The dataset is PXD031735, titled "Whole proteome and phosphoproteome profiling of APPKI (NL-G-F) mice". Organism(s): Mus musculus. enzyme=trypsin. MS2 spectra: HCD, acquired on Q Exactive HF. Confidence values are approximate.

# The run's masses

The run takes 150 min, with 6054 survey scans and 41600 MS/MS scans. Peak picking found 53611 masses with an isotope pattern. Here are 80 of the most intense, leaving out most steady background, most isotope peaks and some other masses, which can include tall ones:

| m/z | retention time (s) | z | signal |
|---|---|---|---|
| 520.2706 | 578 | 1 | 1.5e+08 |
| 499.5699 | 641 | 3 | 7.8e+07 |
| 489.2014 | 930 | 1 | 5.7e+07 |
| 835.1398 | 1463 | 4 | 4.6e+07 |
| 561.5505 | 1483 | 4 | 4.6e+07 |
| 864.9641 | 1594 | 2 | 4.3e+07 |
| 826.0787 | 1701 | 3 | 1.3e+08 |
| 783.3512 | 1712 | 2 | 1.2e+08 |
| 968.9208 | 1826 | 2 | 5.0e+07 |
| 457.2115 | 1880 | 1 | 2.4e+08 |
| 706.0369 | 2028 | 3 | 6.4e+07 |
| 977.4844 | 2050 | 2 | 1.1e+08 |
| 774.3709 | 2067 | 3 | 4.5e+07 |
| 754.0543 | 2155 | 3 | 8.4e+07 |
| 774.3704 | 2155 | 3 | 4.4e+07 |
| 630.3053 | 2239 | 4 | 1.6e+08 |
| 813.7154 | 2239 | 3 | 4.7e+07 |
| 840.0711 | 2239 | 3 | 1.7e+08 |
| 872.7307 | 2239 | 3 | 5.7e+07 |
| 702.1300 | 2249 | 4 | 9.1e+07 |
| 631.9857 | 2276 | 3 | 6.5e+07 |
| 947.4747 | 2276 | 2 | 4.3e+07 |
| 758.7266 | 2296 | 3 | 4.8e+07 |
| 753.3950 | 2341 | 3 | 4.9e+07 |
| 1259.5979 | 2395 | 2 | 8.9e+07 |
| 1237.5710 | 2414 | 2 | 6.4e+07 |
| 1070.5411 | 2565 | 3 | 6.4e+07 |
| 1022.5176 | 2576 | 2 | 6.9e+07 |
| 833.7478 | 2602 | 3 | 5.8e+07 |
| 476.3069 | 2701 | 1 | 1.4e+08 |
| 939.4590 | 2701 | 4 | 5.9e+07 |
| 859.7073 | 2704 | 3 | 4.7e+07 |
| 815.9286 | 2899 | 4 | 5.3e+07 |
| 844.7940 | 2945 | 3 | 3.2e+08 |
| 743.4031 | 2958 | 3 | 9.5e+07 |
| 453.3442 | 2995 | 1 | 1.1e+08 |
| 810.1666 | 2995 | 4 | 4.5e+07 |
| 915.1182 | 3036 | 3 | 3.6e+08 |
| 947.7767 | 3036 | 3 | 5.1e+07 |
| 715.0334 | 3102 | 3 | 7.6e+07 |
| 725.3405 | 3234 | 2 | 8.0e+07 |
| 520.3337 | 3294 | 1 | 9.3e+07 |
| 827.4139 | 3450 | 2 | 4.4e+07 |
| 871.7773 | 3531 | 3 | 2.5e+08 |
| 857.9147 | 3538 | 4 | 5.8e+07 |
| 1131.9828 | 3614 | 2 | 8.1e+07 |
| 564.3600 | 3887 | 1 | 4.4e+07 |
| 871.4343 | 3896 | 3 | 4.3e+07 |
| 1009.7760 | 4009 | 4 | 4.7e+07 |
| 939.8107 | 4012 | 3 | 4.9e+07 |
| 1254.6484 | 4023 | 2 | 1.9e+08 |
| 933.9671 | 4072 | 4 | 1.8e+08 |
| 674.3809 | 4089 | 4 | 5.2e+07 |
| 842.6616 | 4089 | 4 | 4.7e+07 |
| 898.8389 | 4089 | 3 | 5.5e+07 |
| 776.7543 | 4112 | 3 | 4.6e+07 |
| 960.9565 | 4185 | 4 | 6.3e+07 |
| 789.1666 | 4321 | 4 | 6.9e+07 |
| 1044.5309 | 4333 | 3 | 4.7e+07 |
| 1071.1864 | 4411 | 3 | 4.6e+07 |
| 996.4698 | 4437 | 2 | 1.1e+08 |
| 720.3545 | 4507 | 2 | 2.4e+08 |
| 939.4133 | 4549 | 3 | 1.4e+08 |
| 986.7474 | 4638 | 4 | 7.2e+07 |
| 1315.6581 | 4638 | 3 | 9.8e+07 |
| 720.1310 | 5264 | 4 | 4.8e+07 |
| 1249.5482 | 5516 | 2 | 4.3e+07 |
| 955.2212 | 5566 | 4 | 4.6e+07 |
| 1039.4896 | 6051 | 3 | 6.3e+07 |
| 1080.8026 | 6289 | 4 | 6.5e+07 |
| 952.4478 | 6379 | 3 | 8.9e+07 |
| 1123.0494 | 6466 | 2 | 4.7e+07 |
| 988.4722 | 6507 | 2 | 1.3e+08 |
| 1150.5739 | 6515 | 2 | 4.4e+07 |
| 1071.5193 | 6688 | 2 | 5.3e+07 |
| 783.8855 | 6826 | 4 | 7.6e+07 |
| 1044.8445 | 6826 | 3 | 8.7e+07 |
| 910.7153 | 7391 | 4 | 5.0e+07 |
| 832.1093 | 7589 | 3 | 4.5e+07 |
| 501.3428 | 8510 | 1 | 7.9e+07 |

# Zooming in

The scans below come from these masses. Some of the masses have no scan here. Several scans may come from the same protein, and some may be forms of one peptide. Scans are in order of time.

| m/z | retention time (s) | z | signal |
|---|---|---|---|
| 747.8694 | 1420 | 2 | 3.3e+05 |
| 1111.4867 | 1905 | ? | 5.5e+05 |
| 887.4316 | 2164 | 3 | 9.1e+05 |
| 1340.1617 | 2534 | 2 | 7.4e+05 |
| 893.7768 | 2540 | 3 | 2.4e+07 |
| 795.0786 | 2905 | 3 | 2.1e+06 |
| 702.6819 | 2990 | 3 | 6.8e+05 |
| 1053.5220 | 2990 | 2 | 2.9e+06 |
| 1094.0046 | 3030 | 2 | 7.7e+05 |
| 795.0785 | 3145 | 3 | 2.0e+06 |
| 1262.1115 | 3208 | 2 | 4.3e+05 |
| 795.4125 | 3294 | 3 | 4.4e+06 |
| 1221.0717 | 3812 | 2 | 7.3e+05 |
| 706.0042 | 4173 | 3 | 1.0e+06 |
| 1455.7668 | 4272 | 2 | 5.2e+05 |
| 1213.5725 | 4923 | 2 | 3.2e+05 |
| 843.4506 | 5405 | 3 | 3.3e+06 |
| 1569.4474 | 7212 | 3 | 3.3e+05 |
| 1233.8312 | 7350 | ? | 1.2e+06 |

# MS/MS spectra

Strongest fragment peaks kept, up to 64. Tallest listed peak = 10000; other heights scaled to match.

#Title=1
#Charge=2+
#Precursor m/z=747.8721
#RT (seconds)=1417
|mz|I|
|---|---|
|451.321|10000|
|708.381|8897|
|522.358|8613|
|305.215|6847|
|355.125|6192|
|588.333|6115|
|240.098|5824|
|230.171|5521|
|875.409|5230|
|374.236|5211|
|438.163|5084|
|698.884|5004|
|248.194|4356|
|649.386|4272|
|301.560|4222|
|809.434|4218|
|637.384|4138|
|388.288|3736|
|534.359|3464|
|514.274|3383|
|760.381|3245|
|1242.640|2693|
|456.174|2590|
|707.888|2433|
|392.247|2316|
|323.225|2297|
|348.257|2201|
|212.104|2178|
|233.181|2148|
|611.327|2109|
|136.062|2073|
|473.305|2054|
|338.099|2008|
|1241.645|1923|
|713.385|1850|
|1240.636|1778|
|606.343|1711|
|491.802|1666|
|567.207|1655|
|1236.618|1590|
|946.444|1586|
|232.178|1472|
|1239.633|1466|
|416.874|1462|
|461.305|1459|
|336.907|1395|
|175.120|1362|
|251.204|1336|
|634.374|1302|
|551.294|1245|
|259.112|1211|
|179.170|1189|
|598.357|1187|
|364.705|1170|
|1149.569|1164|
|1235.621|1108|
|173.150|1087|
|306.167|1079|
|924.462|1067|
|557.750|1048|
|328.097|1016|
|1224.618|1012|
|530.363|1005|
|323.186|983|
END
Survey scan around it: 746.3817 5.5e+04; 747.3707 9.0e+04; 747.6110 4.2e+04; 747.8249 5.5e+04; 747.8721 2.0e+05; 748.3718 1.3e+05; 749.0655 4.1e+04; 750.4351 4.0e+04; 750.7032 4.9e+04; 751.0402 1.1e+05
Assignments:
y1 451.321
y2 522.358
y3 637.384
y5 809.434
y6 924.462
b2-H3PO4 473.305
b3-H3PO4 588.333
b5-H3PO4 760.381
b6-H3PO4 875.409
b7-H3PO4 946.444
p-H3PO4++ 698.884
intact tag 305.215
Putative IDs:
1. [+304.2071]-S[+79.9663]VDGDDAK[+304.2071] [99%]

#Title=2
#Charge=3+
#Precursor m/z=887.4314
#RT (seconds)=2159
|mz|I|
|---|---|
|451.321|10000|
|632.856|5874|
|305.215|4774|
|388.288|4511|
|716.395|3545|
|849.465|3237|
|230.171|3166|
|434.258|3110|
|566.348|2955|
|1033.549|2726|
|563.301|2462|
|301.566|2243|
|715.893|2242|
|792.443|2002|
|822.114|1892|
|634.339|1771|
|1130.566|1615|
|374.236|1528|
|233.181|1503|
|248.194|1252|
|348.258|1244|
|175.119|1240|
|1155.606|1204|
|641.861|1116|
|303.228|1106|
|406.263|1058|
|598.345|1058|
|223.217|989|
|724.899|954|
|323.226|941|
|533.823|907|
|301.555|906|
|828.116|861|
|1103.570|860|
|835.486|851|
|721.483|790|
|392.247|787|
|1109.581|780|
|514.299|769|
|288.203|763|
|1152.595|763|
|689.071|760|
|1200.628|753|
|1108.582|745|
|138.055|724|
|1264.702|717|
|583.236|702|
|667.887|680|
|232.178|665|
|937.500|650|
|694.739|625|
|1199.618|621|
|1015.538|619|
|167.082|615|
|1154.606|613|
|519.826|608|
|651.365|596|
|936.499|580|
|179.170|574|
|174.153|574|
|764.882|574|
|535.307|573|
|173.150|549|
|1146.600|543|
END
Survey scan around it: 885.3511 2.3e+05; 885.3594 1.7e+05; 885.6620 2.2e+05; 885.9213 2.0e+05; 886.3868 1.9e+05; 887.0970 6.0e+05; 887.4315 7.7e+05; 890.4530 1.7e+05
Assignments:
y1 451.321
y2 566.348
y4 792.443
y5 849.465
y6 936.499
y7 1033.549
b1 434.258
b2 563.301
b3 634.339
b4++ 533.823
b5++ 598.345
y7-H2O 1015.538
y9-H3PO4 1199.618
b6-H3PO4 1264.702
b6-H3PO4++ 632.856
b8-H3PO4++ 764.882
a1 406.263
a2 535.307
PSGPED internal 583.236
intact tag 305.215
y6 13C 937.500
y9-H3PO4 13C 1200.628
Putative IDs:
1. [+304.2071]-EEAK[+304.2071]ES[+79.9663]PS[+79.9663]PSGPEDK[+304.2071] selected as M+1 [99%]

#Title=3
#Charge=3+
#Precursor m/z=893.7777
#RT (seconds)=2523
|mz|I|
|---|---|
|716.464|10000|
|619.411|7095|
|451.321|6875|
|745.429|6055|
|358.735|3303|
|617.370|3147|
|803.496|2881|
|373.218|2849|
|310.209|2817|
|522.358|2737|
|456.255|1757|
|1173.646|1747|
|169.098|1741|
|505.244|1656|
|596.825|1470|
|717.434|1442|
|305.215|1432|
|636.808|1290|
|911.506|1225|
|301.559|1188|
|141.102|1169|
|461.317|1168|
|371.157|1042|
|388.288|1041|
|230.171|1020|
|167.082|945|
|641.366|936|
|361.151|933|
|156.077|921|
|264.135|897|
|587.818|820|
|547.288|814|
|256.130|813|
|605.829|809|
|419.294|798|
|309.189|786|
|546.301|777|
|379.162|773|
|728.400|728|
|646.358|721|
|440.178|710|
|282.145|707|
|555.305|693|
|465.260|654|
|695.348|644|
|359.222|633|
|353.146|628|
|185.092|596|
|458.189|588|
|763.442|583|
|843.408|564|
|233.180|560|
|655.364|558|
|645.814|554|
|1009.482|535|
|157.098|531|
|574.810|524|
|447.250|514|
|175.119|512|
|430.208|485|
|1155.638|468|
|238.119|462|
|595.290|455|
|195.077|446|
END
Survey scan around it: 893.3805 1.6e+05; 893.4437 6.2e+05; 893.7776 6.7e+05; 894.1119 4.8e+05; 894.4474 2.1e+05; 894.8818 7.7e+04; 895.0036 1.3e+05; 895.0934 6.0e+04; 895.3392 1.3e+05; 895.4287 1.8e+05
Assignments:
y1 451.321
y2 522.358
y3 619.411
y3++ 310.209
y4 716.464
y4++ 358.735
y5 803.496
y9 1173.646
b1 461.317
b4 843.408
y9-H2O 1155.638
b3-H3PO4 617.370
b3-H3PO4++ 309.189
b4-H3PO4 745.429
b4-H3PO4++ 373.218
b6-H3PO4 1009.482
b6-H3PO4++ 505.244
PA-CO internal 141.102
SP-CO internal 157.098
SP-H2O internal 167.082
PA internal 169.098
SP internal 185.092
PAS-H2O internal 238.119
PAS internal 256.130
SPP-H2O internal 264.135
SPP internal 282.145
PASD internal 371.157
PASDS internal 458.189
intact tag 305.215
Putative IDs:
1. [+304.2071]-RSS[+79.9663]QPS[+79.9663]PTTVPASDSPPAK[+304.2071] selected as M+1 [55%]
2. [+304.2071]-RS[+79.9663]SQPS[+79.9663]PTTVPASDSPPAK[+304.2071] selected as M+1 [40%]

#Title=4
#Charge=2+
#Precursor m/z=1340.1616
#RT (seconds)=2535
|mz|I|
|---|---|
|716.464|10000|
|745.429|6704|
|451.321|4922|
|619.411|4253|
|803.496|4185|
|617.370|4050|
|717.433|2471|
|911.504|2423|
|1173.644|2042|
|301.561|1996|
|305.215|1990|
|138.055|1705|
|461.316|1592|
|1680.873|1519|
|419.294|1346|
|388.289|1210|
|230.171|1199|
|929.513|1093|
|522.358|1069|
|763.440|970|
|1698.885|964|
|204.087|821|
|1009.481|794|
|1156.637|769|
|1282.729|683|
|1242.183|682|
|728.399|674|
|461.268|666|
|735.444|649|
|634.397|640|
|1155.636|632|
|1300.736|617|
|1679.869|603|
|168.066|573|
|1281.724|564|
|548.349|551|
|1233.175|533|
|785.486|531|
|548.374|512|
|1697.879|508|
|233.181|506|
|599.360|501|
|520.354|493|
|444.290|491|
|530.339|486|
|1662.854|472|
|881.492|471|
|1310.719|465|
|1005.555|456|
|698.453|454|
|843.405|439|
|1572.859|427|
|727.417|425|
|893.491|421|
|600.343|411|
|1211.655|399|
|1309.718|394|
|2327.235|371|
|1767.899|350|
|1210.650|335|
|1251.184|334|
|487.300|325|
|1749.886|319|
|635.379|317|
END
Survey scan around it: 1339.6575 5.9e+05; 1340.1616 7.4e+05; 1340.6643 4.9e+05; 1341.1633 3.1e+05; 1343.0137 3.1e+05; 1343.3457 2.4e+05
Assignments:
y1 451.321
y2 522.358
y3 619.411
y4 716.464
y5 803.496
y7 1005.555
y9 1173.644
b1 461.316
b2 548.349
b3 635.379
b4 763.440
y4-H2O 698.453
y5-H2O 785.486
y9-H2O 1155.636
b2-H2O 530.339
b3-H2O 617.370
b4-H2O 745.429
b6-H3PO4 929.513
b6-H2O 1009.481
a2 520.354
a4 735.444
intact tag 305.215
y9-H2O 13C 1156.637
Putative IDs:
1. [+304.2071]-RSSQPS[+79.9663]PTT[+79.9663]VPASDSPPAK[+304.2071] selected as M+1 [55%]
2. [+304.2071]-RSSQPS[+79.9663]PT[+79.9663]TVPASDSPPAK[+304.2071] selected as M+1 [30%]
3. [+304.2071]-RSS[+79.9663]QPSPTT[+79.9663]VPASDSPPAK[+304.2071] selected as M+1 [5%]

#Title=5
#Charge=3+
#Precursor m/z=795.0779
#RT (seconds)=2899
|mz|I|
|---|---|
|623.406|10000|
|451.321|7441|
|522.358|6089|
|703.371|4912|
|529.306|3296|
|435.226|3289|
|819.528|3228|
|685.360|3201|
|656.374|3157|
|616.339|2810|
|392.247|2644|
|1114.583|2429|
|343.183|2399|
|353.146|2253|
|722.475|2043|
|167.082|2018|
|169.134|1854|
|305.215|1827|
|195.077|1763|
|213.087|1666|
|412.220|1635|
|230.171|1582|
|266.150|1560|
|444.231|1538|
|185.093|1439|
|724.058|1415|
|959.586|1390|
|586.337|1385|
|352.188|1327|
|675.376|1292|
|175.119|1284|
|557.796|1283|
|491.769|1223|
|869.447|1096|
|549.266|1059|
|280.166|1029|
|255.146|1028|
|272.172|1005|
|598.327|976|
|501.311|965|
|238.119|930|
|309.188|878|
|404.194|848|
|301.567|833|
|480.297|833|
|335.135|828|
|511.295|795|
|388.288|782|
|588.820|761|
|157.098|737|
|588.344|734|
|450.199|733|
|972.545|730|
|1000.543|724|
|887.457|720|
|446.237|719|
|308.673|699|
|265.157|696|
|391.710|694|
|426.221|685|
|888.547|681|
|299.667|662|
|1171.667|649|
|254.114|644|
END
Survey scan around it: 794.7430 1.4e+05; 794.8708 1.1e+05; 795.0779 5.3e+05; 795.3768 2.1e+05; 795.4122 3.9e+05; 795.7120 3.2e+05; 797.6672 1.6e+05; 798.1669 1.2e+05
Assignments:
y1 451.321
y2 522.358
y3 623.406
y4 722.475
y5 819.528
b1 392.247
b2 529.306
b2++ 265.157
b3 616.339
b3++ 308.673
b4 703.371
b4++ 352.188
b6 887.457
b6++ 444.231
b7 1000.543
b8 1114.583
b8++ 557.796
y6-H3PO4 888.547
y7-H3PO4 959.586
y7-H3PO4++ 480.297
y9-H3PO4 1171.667
y9-H3PO4++ 586.337
b2-H2O 511.295
b3-H2O 598.327
b3-H2O++ 299.667
b4-H2O 685.360
b4-H2O++ 343.183
b5-H2O++ 391.710
b6-H2O 869.447
b6-H2O++ 435.226
b7-H2O++ 491.769
a2 501.311
a3 588.344
a4 675.376
a7 972.545
SP-CO internal 157.098
SP-H2O internal 167.082
SP internal 185.093
PD internal 213.087
PSLN internal 412.220
intact tag 305.215
Putative IDs:
1. [+304.2071]-SHSSPSLNPDAS[+79.9663]PVTAK[+304.2071] [99%]

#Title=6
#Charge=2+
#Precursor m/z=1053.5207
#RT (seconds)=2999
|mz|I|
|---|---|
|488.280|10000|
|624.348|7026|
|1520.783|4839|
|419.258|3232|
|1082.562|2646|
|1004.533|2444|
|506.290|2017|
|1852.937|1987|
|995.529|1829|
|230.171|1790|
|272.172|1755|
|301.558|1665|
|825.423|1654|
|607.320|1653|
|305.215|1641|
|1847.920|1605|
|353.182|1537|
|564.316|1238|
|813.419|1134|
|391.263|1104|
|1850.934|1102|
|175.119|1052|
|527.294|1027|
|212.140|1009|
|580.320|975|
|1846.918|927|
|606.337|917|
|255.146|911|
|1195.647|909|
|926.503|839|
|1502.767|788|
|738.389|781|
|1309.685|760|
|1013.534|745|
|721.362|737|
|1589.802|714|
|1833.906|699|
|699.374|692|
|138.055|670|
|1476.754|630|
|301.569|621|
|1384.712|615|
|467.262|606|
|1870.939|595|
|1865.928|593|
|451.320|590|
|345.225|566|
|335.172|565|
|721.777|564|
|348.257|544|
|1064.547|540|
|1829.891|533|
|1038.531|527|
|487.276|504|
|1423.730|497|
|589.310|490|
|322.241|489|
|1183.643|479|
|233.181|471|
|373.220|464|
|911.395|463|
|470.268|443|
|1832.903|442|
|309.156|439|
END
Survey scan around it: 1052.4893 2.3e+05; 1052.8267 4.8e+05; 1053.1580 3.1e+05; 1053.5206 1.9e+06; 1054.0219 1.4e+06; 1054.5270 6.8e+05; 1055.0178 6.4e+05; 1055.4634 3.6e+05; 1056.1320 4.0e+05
Assignments:
y1 175.119
y2 272.172
y3 373.220
y5 527.294
y6 624.348
y7 738.389
y8 825.423
y10 995.529
y11 1082.562
y12 1195.647
y13 1309.685
y14 1423.730
y15 1520.783
b1 419.258
b5 911.395
y2-NH3 255.146
y6-H2O 606.337
y6-NH3 607.320
y7-NH3 721.362
y11-H2O 1064.547
y15-H2O 1502.767
y16-H3PO4 1589.802
b2-H3PO4 488.280
b4-H3PO4 699.374
b5-H3PO4 813.419
b6-H3PO4 926.503
b7-H3PO4 1013.534
b9-H3PO4 1183.643
b11-H3PO4 1384.712
a1 391.263
p-H3PO4++ 1004.533
NPP internal 309.156
PPGT internal 353.182
intact tag 305.215
Putative IDs:
1. [+304.2071]-NS[+79.9663]PNNISGISNPPGTPR [99%]

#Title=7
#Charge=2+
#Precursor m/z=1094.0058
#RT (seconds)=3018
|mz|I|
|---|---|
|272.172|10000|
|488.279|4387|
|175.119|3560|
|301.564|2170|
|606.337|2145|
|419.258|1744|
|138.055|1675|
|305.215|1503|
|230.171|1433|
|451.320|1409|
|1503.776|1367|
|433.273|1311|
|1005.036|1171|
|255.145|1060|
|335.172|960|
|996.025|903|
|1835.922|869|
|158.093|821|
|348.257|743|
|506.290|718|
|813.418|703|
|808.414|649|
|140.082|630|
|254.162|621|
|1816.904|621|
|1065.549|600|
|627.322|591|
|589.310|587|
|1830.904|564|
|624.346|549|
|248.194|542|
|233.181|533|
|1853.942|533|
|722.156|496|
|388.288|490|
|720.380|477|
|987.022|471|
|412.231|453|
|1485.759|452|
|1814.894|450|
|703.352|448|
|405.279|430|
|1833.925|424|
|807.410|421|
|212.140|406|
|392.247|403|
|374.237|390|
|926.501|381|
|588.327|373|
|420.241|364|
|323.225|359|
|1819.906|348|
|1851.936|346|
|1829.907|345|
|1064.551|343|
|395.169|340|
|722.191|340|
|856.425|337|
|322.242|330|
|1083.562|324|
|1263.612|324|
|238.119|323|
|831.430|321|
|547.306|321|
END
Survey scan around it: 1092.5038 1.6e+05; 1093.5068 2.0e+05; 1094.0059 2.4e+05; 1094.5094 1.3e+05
Assignments:
y1 175.119
y2 272.172
b1 419.258
y1-NH3 158.093
y2-H2O 254.162
y2-NH3 255.145
y4-H3PO4 412.231
y6-H3PO4 606.337
y7-H3PO4 720.380
y8-H3PO4 807.410
y11-H3PO4 1064.551
y12-H3PO4++ 589.310
y14-H3PO4++ 703.352
b2-H3PO4 488.279
b5-H3PO4 813.418
b6-H3PO4 926.501
b9-H2O 1263.612
intact tag 305.215
y8-H3PO4 13C 808.414
y11-H3PO4 13C 1065.549
Putative IDs:
1. [+304.2071]-NS[+79.9663]PNNISGISNPPGT[+79.9663]PR selected as M+1 [75%]
2. [+304.2071]-NS[+79.9663]PNNISGIS[+79.9663]NPPGTPR selected as M+1 [10%]
3. something unlisted [15%]

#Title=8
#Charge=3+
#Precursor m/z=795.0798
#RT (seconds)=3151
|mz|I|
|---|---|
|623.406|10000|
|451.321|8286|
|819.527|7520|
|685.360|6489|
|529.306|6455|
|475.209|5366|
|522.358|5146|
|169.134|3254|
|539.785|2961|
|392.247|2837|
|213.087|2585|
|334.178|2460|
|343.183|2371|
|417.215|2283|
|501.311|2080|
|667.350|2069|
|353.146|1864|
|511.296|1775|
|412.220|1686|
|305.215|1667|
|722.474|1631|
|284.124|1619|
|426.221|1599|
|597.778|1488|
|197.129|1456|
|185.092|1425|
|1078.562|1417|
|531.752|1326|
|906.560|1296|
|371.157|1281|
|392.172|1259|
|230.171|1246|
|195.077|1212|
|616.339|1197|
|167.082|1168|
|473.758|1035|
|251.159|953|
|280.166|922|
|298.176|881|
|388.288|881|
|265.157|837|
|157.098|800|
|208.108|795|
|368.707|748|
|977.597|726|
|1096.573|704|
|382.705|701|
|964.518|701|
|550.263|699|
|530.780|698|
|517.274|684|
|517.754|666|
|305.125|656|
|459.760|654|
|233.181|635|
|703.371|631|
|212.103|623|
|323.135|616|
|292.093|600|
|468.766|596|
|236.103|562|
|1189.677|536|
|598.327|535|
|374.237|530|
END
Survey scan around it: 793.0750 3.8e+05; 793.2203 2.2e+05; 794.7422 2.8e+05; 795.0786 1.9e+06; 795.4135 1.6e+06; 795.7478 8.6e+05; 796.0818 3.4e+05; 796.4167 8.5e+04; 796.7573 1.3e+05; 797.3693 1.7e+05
Same precursor as scan 5, but 4 min later. A modification may sit on another residue here, which would move the fragments between the two sites. Shared peaks include scan 5's b2, b2++, b3, y1, y2, y3, y4 and y5.
Assignments:
y1 451.321
y2 522.358
y3 623.406
y4 722.474
y5 819.527
y6 906.560
y7 977.597
y9 1189.677
b1 392.247
b2 529.306
b2++ 265.157
b3 616.339
b4++ 392.172
b8++ 597.778
b2-H2O 511.296
b3-H2O 598.327
b4-H3PO4 685.360
b4-H3PO4++ 343.183
b6-H2O++ 475.209
b7-H2O++ 531.752
b8-H3PO4 1096.573
a2 501.311
PS-CO internal 157.098
PS-H2O internal 167.082
PV-CO internal 169.134
PS internal 185.092
PV internal 197.129
NP internal 212.103
PD internal 213.087
PSL-H2O internal 280.166
PDA internal 284.124
PSL internal 298.176
PDAS internal 371.157
PSLN internal 412.220
intact tag 305.215
Putative IDs:
1. [+304.2071]-SHSS[+79.9663]PSLNPDASPVTAK[+304.2071] [90%]
2. [+304.2071]-SHSSPS[+79.9663]LNPDASPVTAK[+304.2071] [5%]

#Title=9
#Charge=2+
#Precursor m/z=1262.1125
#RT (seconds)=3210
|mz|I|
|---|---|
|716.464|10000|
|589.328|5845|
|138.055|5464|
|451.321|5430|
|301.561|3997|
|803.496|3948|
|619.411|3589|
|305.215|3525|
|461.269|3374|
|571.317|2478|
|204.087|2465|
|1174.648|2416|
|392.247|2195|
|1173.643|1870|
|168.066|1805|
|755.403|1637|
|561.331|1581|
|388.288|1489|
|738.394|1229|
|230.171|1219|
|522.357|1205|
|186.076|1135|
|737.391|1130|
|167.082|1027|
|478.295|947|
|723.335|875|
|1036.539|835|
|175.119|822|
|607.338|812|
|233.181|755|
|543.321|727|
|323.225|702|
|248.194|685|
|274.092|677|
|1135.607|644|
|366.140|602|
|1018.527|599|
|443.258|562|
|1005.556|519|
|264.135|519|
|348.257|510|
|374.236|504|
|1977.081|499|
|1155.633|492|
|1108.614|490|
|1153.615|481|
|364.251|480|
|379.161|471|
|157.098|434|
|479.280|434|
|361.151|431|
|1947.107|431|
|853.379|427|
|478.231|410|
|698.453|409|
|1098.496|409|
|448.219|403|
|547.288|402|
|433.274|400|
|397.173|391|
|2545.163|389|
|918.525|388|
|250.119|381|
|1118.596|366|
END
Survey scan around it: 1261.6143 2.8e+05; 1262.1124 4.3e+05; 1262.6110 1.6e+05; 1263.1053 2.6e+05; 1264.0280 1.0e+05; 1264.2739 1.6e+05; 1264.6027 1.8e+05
Assignments:
y1 451.321
y2 522.357
y3 619.411
y4 716.464
y5 803.496
y6 918.525
y7 1005.556
y9 1173.643
b1 392.247
b2 479.280
b3 607.338
y4-H2O 698.453
y9-H2O 1155.633
b2-H2O 461.269
b3-H2O 589.328
b5-H2O 853.379
a1 364.251
DSPP internal 397.173
intact tag 305.215
y9 13C 1174.648
Putative IDs:
1. [+304.2071]-SSQPS[+79.9663]PTT[+79.9663]VPASDSPPAK[+304.2071] selected as M+1 [70%]
2. [+304.2071]-SSQPS[+79.9663]PT[+79.9663]TVPASDSPPAK[+304.2071] selected as M+1 [20%]

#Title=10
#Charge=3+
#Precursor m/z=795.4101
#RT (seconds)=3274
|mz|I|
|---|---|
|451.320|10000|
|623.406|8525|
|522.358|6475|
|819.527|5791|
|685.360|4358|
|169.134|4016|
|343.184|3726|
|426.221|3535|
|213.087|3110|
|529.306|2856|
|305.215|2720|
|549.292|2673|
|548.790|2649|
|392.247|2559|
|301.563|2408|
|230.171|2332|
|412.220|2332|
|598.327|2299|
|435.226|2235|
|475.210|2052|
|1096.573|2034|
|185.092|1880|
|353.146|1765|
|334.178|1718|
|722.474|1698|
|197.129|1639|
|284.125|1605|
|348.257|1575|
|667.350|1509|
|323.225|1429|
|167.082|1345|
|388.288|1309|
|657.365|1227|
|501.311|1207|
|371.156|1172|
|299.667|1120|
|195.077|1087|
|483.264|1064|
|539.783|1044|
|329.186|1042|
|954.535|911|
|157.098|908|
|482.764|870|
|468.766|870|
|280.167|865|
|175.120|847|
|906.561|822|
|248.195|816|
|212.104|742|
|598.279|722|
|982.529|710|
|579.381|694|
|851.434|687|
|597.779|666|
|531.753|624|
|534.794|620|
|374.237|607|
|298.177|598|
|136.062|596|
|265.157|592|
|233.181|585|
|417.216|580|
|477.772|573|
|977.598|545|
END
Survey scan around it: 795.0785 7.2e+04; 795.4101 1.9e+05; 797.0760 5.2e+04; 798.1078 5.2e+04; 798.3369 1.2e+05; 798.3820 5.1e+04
Assignments:
y1 451.320
y2 522.358
y3 623.406
y4 722.474
y5 819.527
y6 906.561
y7 977.598
b1 392.247
b2 529.306
b2++ 265.157
b8++ 597.779
b3-H3PO4 598.327
b3-H3PO4++ 299.667
b4-H3PO4 685.360
b4-H3PO4++ 343.184
b6-H3PO4++ 435.226
b6-H2O++ 475.210
b7-H3PO4 982.529
b7-H2O++ 531.753
b8-H3PO4 1096.573
b8-H3PO4++ 548.790
a2 501.311
SP-CO internal 157.098
SP-H2O internal 167.082
PV-CO internal 169.134
SP internal 185.092
PV internal 197.129
NP internal 212.104
PD internal 213.087
PSL-H2O internal 280.167
PDA internal 284.125
PSL internal 298.177
PDAS internal 371.156
PSLN internal 412.220
intact tag 305.215
b8-H3PO4++ 13C 549.292
b8++ 13C 598.279
Putative IDs:
1. [+304.2071]-SHS[+79.9663]SPSLNPDASPVTAK[+304.2071] selected as M+1 [75%]
2. [+304.2071]-SHSS[+79.9663]PSLNPDASPVTAK[+304.2071] selected as M+1 [20%]

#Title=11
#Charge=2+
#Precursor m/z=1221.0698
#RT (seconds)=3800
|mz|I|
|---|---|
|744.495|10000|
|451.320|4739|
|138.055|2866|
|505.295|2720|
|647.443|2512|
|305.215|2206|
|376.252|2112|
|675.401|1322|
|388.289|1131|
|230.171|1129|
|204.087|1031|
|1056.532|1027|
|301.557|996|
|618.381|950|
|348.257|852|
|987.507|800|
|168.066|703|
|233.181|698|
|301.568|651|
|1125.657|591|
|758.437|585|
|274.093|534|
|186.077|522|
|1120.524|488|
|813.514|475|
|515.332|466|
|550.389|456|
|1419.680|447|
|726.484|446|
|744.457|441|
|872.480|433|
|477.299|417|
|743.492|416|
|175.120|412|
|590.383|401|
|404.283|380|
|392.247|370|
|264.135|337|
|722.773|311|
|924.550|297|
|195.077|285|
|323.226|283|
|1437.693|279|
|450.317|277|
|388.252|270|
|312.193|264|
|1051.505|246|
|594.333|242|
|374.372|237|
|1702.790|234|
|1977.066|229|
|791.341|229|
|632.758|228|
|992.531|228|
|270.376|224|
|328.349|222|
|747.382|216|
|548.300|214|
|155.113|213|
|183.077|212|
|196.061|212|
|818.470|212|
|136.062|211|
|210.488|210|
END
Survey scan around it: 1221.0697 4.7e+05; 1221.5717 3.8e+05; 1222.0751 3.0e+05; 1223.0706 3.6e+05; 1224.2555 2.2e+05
Assignments:
y1 451.320
y2 550.389
y3 647.443
y4 744.495
b1 376.252
b2 505.295
b3 618.381
b4 675.401
b7 1051.505
y4-H2O 726.484
y5-H3PO4 813.514
y8-H3PO4 1125.657
b5-CH4SO 758.437
b6-CH4SO 872.480
b7-CH4SO 987.507
b8-H3PO4 1120.524
a1 348.257
a2 477.299
a3 590.383
intact tag 305.215
Putative IDs:
1. [+304.2071]-AELGM[+15.9949]NDS[+79.9663]PSQS[+79.9663]PPVK[+304.2071] [95%]

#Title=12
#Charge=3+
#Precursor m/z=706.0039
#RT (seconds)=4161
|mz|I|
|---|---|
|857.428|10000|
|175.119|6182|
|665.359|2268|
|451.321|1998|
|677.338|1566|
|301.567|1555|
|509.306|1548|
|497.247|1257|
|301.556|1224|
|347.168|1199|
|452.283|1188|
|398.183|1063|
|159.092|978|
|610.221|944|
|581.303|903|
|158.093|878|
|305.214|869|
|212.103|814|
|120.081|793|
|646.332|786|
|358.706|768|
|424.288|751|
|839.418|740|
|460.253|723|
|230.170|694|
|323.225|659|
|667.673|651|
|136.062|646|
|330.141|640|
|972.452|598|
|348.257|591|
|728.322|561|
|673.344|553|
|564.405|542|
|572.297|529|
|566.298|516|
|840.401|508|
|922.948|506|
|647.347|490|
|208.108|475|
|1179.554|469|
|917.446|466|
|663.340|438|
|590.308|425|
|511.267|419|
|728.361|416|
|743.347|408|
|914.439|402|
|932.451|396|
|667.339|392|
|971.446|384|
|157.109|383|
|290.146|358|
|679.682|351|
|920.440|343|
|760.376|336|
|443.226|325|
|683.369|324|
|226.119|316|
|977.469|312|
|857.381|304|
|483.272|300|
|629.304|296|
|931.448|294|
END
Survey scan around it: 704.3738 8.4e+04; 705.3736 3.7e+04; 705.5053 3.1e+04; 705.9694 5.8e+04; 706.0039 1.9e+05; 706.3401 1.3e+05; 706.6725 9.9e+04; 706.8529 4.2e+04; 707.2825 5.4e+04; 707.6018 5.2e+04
Assignments:
y1 175.119
y2 290.146
y3 347.168
y4 460.253
y5 646.332
y6 760.376
y7 857.428
y8 972.452
y11++ 677.338
b1 452.283
b2 509.306
b14++ 971.446
y1-H2O 157.109
y1-NH3 158.093
y3-NH3 330.141
y4-NH3 443.226
y5-NH3 629.304
y6-NH3 743.347
y7-H2O 839.418
y7-NH3 840.401
b4-H3PO4 665.359
b8-H3PO4++ 581.303
a1 424.288
p-H3PO4+++ 673.344
PN internal 212.103
PQ internal 226.119
PNW internal 398.183
PQRD internal 497.247
PNWI internal 511.267
Imm-F 120.081
Imm-W 159.092
intact tag 305.214
Putative IDs:
1. [+304.2071]-FGSS[+79.9663]PQRDPNWIGDR [90%]
2. [+304.2071]-FGS[+79.9663]SPQRDPNWIGDR [10%]

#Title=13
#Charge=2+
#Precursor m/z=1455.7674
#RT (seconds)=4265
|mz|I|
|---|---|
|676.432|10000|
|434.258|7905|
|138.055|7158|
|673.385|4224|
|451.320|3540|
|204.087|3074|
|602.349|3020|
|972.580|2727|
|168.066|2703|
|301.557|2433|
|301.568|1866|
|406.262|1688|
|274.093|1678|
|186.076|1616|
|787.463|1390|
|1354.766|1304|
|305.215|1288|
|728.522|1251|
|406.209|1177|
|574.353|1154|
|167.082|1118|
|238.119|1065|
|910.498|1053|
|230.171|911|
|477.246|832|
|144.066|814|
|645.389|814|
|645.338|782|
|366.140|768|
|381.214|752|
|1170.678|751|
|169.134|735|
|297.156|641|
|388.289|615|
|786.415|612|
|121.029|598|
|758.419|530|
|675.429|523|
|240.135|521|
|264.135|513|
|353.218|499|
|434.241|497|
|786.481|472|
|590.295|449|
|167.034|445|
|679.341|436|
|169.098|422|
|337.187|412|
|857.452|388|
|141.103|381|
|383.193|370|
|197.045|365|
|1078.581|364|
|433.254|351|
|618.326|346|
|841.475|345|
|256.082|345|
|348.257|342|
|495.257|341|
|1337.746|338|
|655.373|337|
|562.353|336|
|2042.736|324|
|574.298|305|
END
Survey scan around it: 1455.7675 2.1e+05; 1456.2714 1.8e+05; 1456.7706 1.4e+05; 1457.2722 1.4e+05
Assignments:
y1 451.320
y3 676.432
y6 972.580
y8 1170.678
y10 1354.766
b1 434.258
b3 602.349
b4 673.385
b6 841.475
y2-NH3 562.353
y4-H2O 786.481
y4-NH3 787.463
y10-NH3 1337.746
b4-H2O 655.373
b7-H3PO4 910.498
b9-H3PO4 1078.581
a1 406.262
a3 574.353
a4 645.389
PA-CO internal 141.103
PA internal 169.098
PAA internal 240.135
PAQ internal 297.156
PAAP internal 337.187
PSPV internal 381.214
PSPT internal 383.193
PTPAQ internal 495.257
intact tag 305.215
Putative IDs:
1. [+304.2071]-EPAAPAS[+79.9663]PAPSPVPSPTPAQPQK[+304.2071] [80%]
2. [+304.2071]-EPAAPASPAPS[+79.9663]PVPSPTPAQPQK[+304.2071] [15%]

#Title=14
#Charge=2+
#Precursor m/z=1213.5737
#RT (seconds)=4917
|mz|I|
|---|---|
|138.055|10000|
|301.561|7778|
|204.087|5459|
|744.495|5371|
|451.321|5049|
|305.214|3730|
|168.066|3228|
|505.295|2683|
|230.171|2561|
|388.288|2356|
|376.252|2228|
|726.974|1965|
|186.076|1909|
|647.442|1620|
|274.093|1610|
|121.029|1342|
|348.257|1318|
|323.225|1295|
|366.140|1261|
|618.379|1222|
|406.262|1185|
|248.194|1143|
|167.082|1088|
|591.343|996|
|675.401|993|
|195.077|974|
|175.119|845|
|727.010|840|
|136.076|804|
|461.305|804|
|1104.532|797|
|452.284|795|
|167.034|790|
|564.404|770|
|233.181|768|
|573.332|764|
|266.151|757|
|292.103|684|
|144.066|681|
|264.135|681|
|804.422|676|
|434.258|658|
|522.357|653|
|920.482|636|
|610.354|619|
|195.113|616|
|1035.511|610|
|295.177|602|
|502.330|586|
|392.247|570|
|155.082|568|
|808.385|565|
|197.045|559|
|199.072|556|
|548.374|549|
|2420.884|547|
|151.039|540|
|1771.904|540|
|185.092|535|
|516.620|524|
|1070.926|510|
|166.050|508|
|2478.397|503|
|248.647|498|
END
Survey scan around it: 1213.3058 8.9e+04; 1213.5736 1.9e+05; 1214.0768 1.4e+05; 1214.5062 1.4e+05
Assignments:
y1 451.321
y3 647.442
y4 744.495
b1 376.252
b2 505.295
b3 618.379
b4 675.401
b6 920.482
b7 1035.511
b8-H3PO4 1104.532
a1 348.257
intact tag 305.214
Putative IDs:
1. [+304.2071]-AELGMNDS[+79.9663]PSQS[+79.9663]PPVK[+304.2071] selected as M+1 [70%]
2. [+304.2071]-AELGMNDS[+79.9663]PS[+79.9663]QSPPVK[+304.2071] selected as M+1 [20%]
3. [+304.2071]-AELGMNDSPS[+79.9663]QS[+79.9663]PPVK[+304.2071] selected as M+1 [10%]

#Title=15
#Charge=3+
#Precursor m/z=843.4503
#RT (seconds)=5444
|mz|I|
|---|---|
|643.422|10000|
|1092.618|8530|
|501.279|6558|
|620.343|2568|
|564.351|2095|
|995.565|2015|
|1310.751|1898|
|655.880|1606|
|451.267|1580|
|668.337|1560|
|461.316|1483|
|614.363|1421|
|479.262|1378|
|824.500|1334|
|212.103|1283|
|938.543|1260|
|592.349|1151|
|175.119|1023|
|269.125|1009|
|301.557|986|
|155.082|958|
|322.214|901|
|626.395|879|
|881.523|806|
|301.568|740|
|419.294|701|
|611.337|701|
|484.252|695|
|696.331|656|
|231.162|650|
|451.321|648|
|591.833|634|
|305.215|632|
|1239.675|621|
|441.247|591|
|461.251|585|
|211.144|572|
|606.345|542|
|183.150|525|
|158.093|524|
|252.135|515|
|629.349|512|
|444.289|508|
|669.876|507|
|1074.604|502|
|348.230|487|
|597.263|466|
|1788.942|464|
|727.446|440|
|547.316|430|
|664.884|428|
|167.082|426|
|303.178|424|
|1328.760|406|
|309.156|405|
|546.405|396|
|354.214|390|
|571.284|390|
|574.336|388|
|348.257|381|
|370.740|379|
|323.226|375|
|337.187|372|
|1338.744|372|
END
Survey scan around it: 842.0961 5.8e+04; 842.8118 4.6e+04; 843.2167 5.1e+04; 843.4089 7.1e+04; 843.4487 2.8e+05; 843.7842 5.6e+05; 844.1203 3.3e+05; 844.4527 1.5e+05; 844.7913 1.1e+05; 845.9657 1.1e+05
Assignments:
y1 175.119
y3 303.178
y5 501.279
y6 614.363
y7 727.446
y8 824.500
y9 881.523
y10 938.543
y11 995.565
y12 1092.618
b1 461.316
b1++ 231.162
y1-NH3 158.093
y5-NH3 484.252
y12-H2O 1074.604
b3-H3PO4 643.422
b3-H3PO4++ 322.214
b4-H3PO4++ 370.740
b10-H3PO4++ 591.833
b11-H3PO4 1239.675
b11-H3PO4++ 620.343
b12-H3PO4 1338.744
b12-H3PO4++ 669.876
a2 546.405
PG internal 155.082
PL-CO internal 183.150
PL internal 211.144
PGG internal 212.103
PPG internal 252.135
PGGG internal 269.125
PPGG internal 309.156
PGGGPL internal 479.262
intact tag 305.215
Putative IDs:
1. [+304.2071]-RLS[+79.9663]PPGGSGSGVPGGGPLLPTAGR [98%]

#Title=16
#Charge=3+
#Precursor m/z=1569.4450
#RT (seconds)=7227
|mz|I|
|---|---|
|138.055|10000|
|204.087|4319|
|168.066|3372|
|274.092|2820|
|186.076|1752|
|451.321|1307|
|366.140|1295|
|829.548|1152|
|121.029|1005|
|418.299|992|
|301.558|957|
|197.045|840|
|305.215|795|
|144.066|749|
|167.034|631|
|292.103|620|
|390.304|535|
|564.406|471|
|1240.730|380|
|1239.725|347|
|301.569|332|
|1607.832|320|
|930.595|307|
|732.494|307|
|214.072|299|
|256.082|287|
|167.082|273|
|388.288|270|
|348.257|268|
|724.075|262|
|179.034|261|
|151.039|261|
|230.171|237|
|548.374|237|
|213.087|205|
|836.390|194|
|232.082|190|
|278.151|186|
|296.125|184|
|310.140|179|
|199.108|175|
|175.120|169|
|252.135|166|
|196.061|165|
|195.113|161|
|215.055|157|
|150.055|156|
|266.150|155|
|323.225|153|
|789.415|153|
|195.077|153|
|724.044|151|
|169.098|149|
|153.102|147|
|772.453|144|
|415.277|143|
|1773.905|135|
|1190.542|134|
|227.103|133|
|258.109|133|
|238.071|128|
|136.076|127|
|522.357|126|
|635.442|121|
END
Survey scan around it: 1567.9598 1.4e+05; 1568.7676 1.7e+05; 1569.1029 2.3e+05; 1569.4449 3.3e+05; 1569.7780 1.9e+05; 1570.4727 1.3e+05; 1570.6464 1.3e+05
Assignments:
y1 451.321
y2 564.406
y3 635.442
y4 732.494
y5 829.548
y5++ 415.277
y6 930.595
y9 1239.725
b1 418.299
b4 772.453
b12 1607.832
b14-H3PO4 1773.905
a1 390.304
intact tag 305.215
y9 13C 1240.730
Putative IDs:
1. [+304.2071]-IPQEPRPSPEGDPS[+79.9663]PPPPPTPM[+15.9949]SALVPDT[+79.9663]PPDTPPALK[+304.2071] selected as M+2 [50%]
2. [+304.2071]-IPQEPRPSPEGDPSPPPPPT[+79.9663]PM[+15.9949]SALVPDT[+79.9663]PPDTPPALK[+304.2071] selected as M+2 [15%]
3. [+304.2071]-IPQEPRPSPEGDPS[+79.9663]PPPPPT[+79.9663]PM[+15.9949]SALVPDTPPDTPPALK[+304.2071] selected as M+2 [5%]
4. [+304.2071]-IPQEPRPSPEGDPSPPPPPTPM[+15.9949]S[+79.9663]ALVPDT[+79.9663]PPDTPPALK[+304.2071] selected as M+2 [5%]
5. something unlisted [25%]

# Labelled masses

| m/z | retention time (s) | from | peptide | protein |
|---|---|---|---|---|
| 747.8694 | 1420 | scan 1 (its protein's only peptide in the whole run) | [+304.2071]-S[+79.9663]VDGDDAK[+304.2071] | Syt6 (rests on one peptide) |
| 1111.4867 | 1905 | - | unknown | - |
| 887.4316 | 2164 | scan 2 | [+304.2071]-EEAK[+304.2071]ES[+79.9663]PS[+79.9663]PSGPEDK[+304.2071] selected as M+1 | Map7d1 |
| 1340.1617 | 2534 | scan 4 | [+304.2071]-RSSQPS[+79.9663]PTT[+79.9663]VPASDSPPAK[+304.2071] selected as M+1 (site uncertain) | Map7d1 |
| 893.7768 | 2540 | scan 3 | [+304.2071]-RSS[+79.9663]QPS[+79.9663]PTTVPASDSPPAK[+304.2071] selected as M+1 (site uncertain) | Map7d1 |
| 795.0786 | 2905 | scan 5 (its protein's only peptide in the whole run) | [+304.2071]-SHSSPSLNPDAS[+79.9663]PVTAK[+304.2071] | Psd3 (rests on one peptide) |
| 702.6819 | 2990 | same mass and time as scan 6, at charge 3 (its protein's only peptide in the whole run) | [+304.2071]-NS[+79.9663]PNNISGISNPPGTPR | Ssbp3 (rests on one peptide) |
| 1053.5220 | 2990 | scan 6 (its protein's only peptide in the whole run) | [+304.2071]-NS[+79.9663]PNNISGISNPPGTPR | Ssbp3 (rests on one peptide) |
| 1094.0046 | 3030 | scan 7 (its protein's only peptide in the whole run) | [+304.2071]-NS[+79.9663]PNNISGISNPPGT[+79.9663]PR selected as M+1 (site uncertain) | Ssbp3 (rests on one peptide) |
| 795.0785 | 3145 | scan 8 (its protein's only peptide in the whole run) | [+304.2071]-SHSS[+79.9663]PSLNPDASPVTAK[+304.2071] (site uncertain) | Psd3 (rests on one peptide) |
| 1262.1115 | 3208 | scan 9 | [+304.2071]-SSQPS[+79.9663]PTT[+79.9663]VPASDSPPAK[+304.2071] selected as M+1 (site uncertain) | Map7d1 |
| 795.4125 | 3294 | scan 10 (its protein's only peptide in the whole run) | [+304.2071]-SHS[+79.9663]SPSLNPDASPVTAK[+304.2071] selected as M+1 (site uncertain) | Psd3 (rests on one peptide) |
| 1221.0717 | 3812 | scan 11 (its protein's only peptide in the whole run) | [+304.2071]-AELGM[+15.9949]NDS[+79.9663]PSQS[+79.9663]PPVK[+304.2071] | Acss2 (rests on one peptide) |
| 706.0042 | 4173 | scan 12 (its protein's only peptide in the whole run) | [+304.2071]-FGSS[+79.9663]PQRDPNWIGDR (site uncertain) | Casc3 (rests on one peptide) |
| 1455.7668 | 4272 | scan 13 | [+304.2071]-EPAAPAS[+79.9663]PAPSPVPSPTPAQPQK[+304.2071] (site uncertain) | Map7d1 |
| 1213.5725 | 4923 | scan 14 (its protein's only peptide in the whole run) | [+304.2071]-AELGMNDS[+79.9663]PSQS[+79.9663]PPVK[+304.2071] selected as M+1 (site uncertain) | Acss2 (rests on one peptide) |
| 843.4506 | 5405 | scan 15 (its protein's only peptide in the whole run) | [+304.2071]-RLS[+79.9663]PPGGSGSGVPGGGPLLPTAGR | Nlgn2 (rests on one peptide) |
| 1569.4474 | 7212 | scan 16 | [+304.2071]-IPQEPRPSPEGDPS[+79.9663]PPPPPTPM[+15.9949]SALVPDT[+79.9663]PPDTPPALK[+304.2071] selected as M+2 (only a guess) | Map7d1, if the peptide is right |
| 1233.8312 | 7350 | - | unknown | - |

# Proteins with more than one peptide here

- Scans 2, 3, 4, 9 and 13: 4 peptides of MAP7 domain-containing protein 1 (Map7d1, A2AJI0). These scans cover residues 113-131, 512-526 and 538-560 of its 846 residues. Scan 16 may belong here too.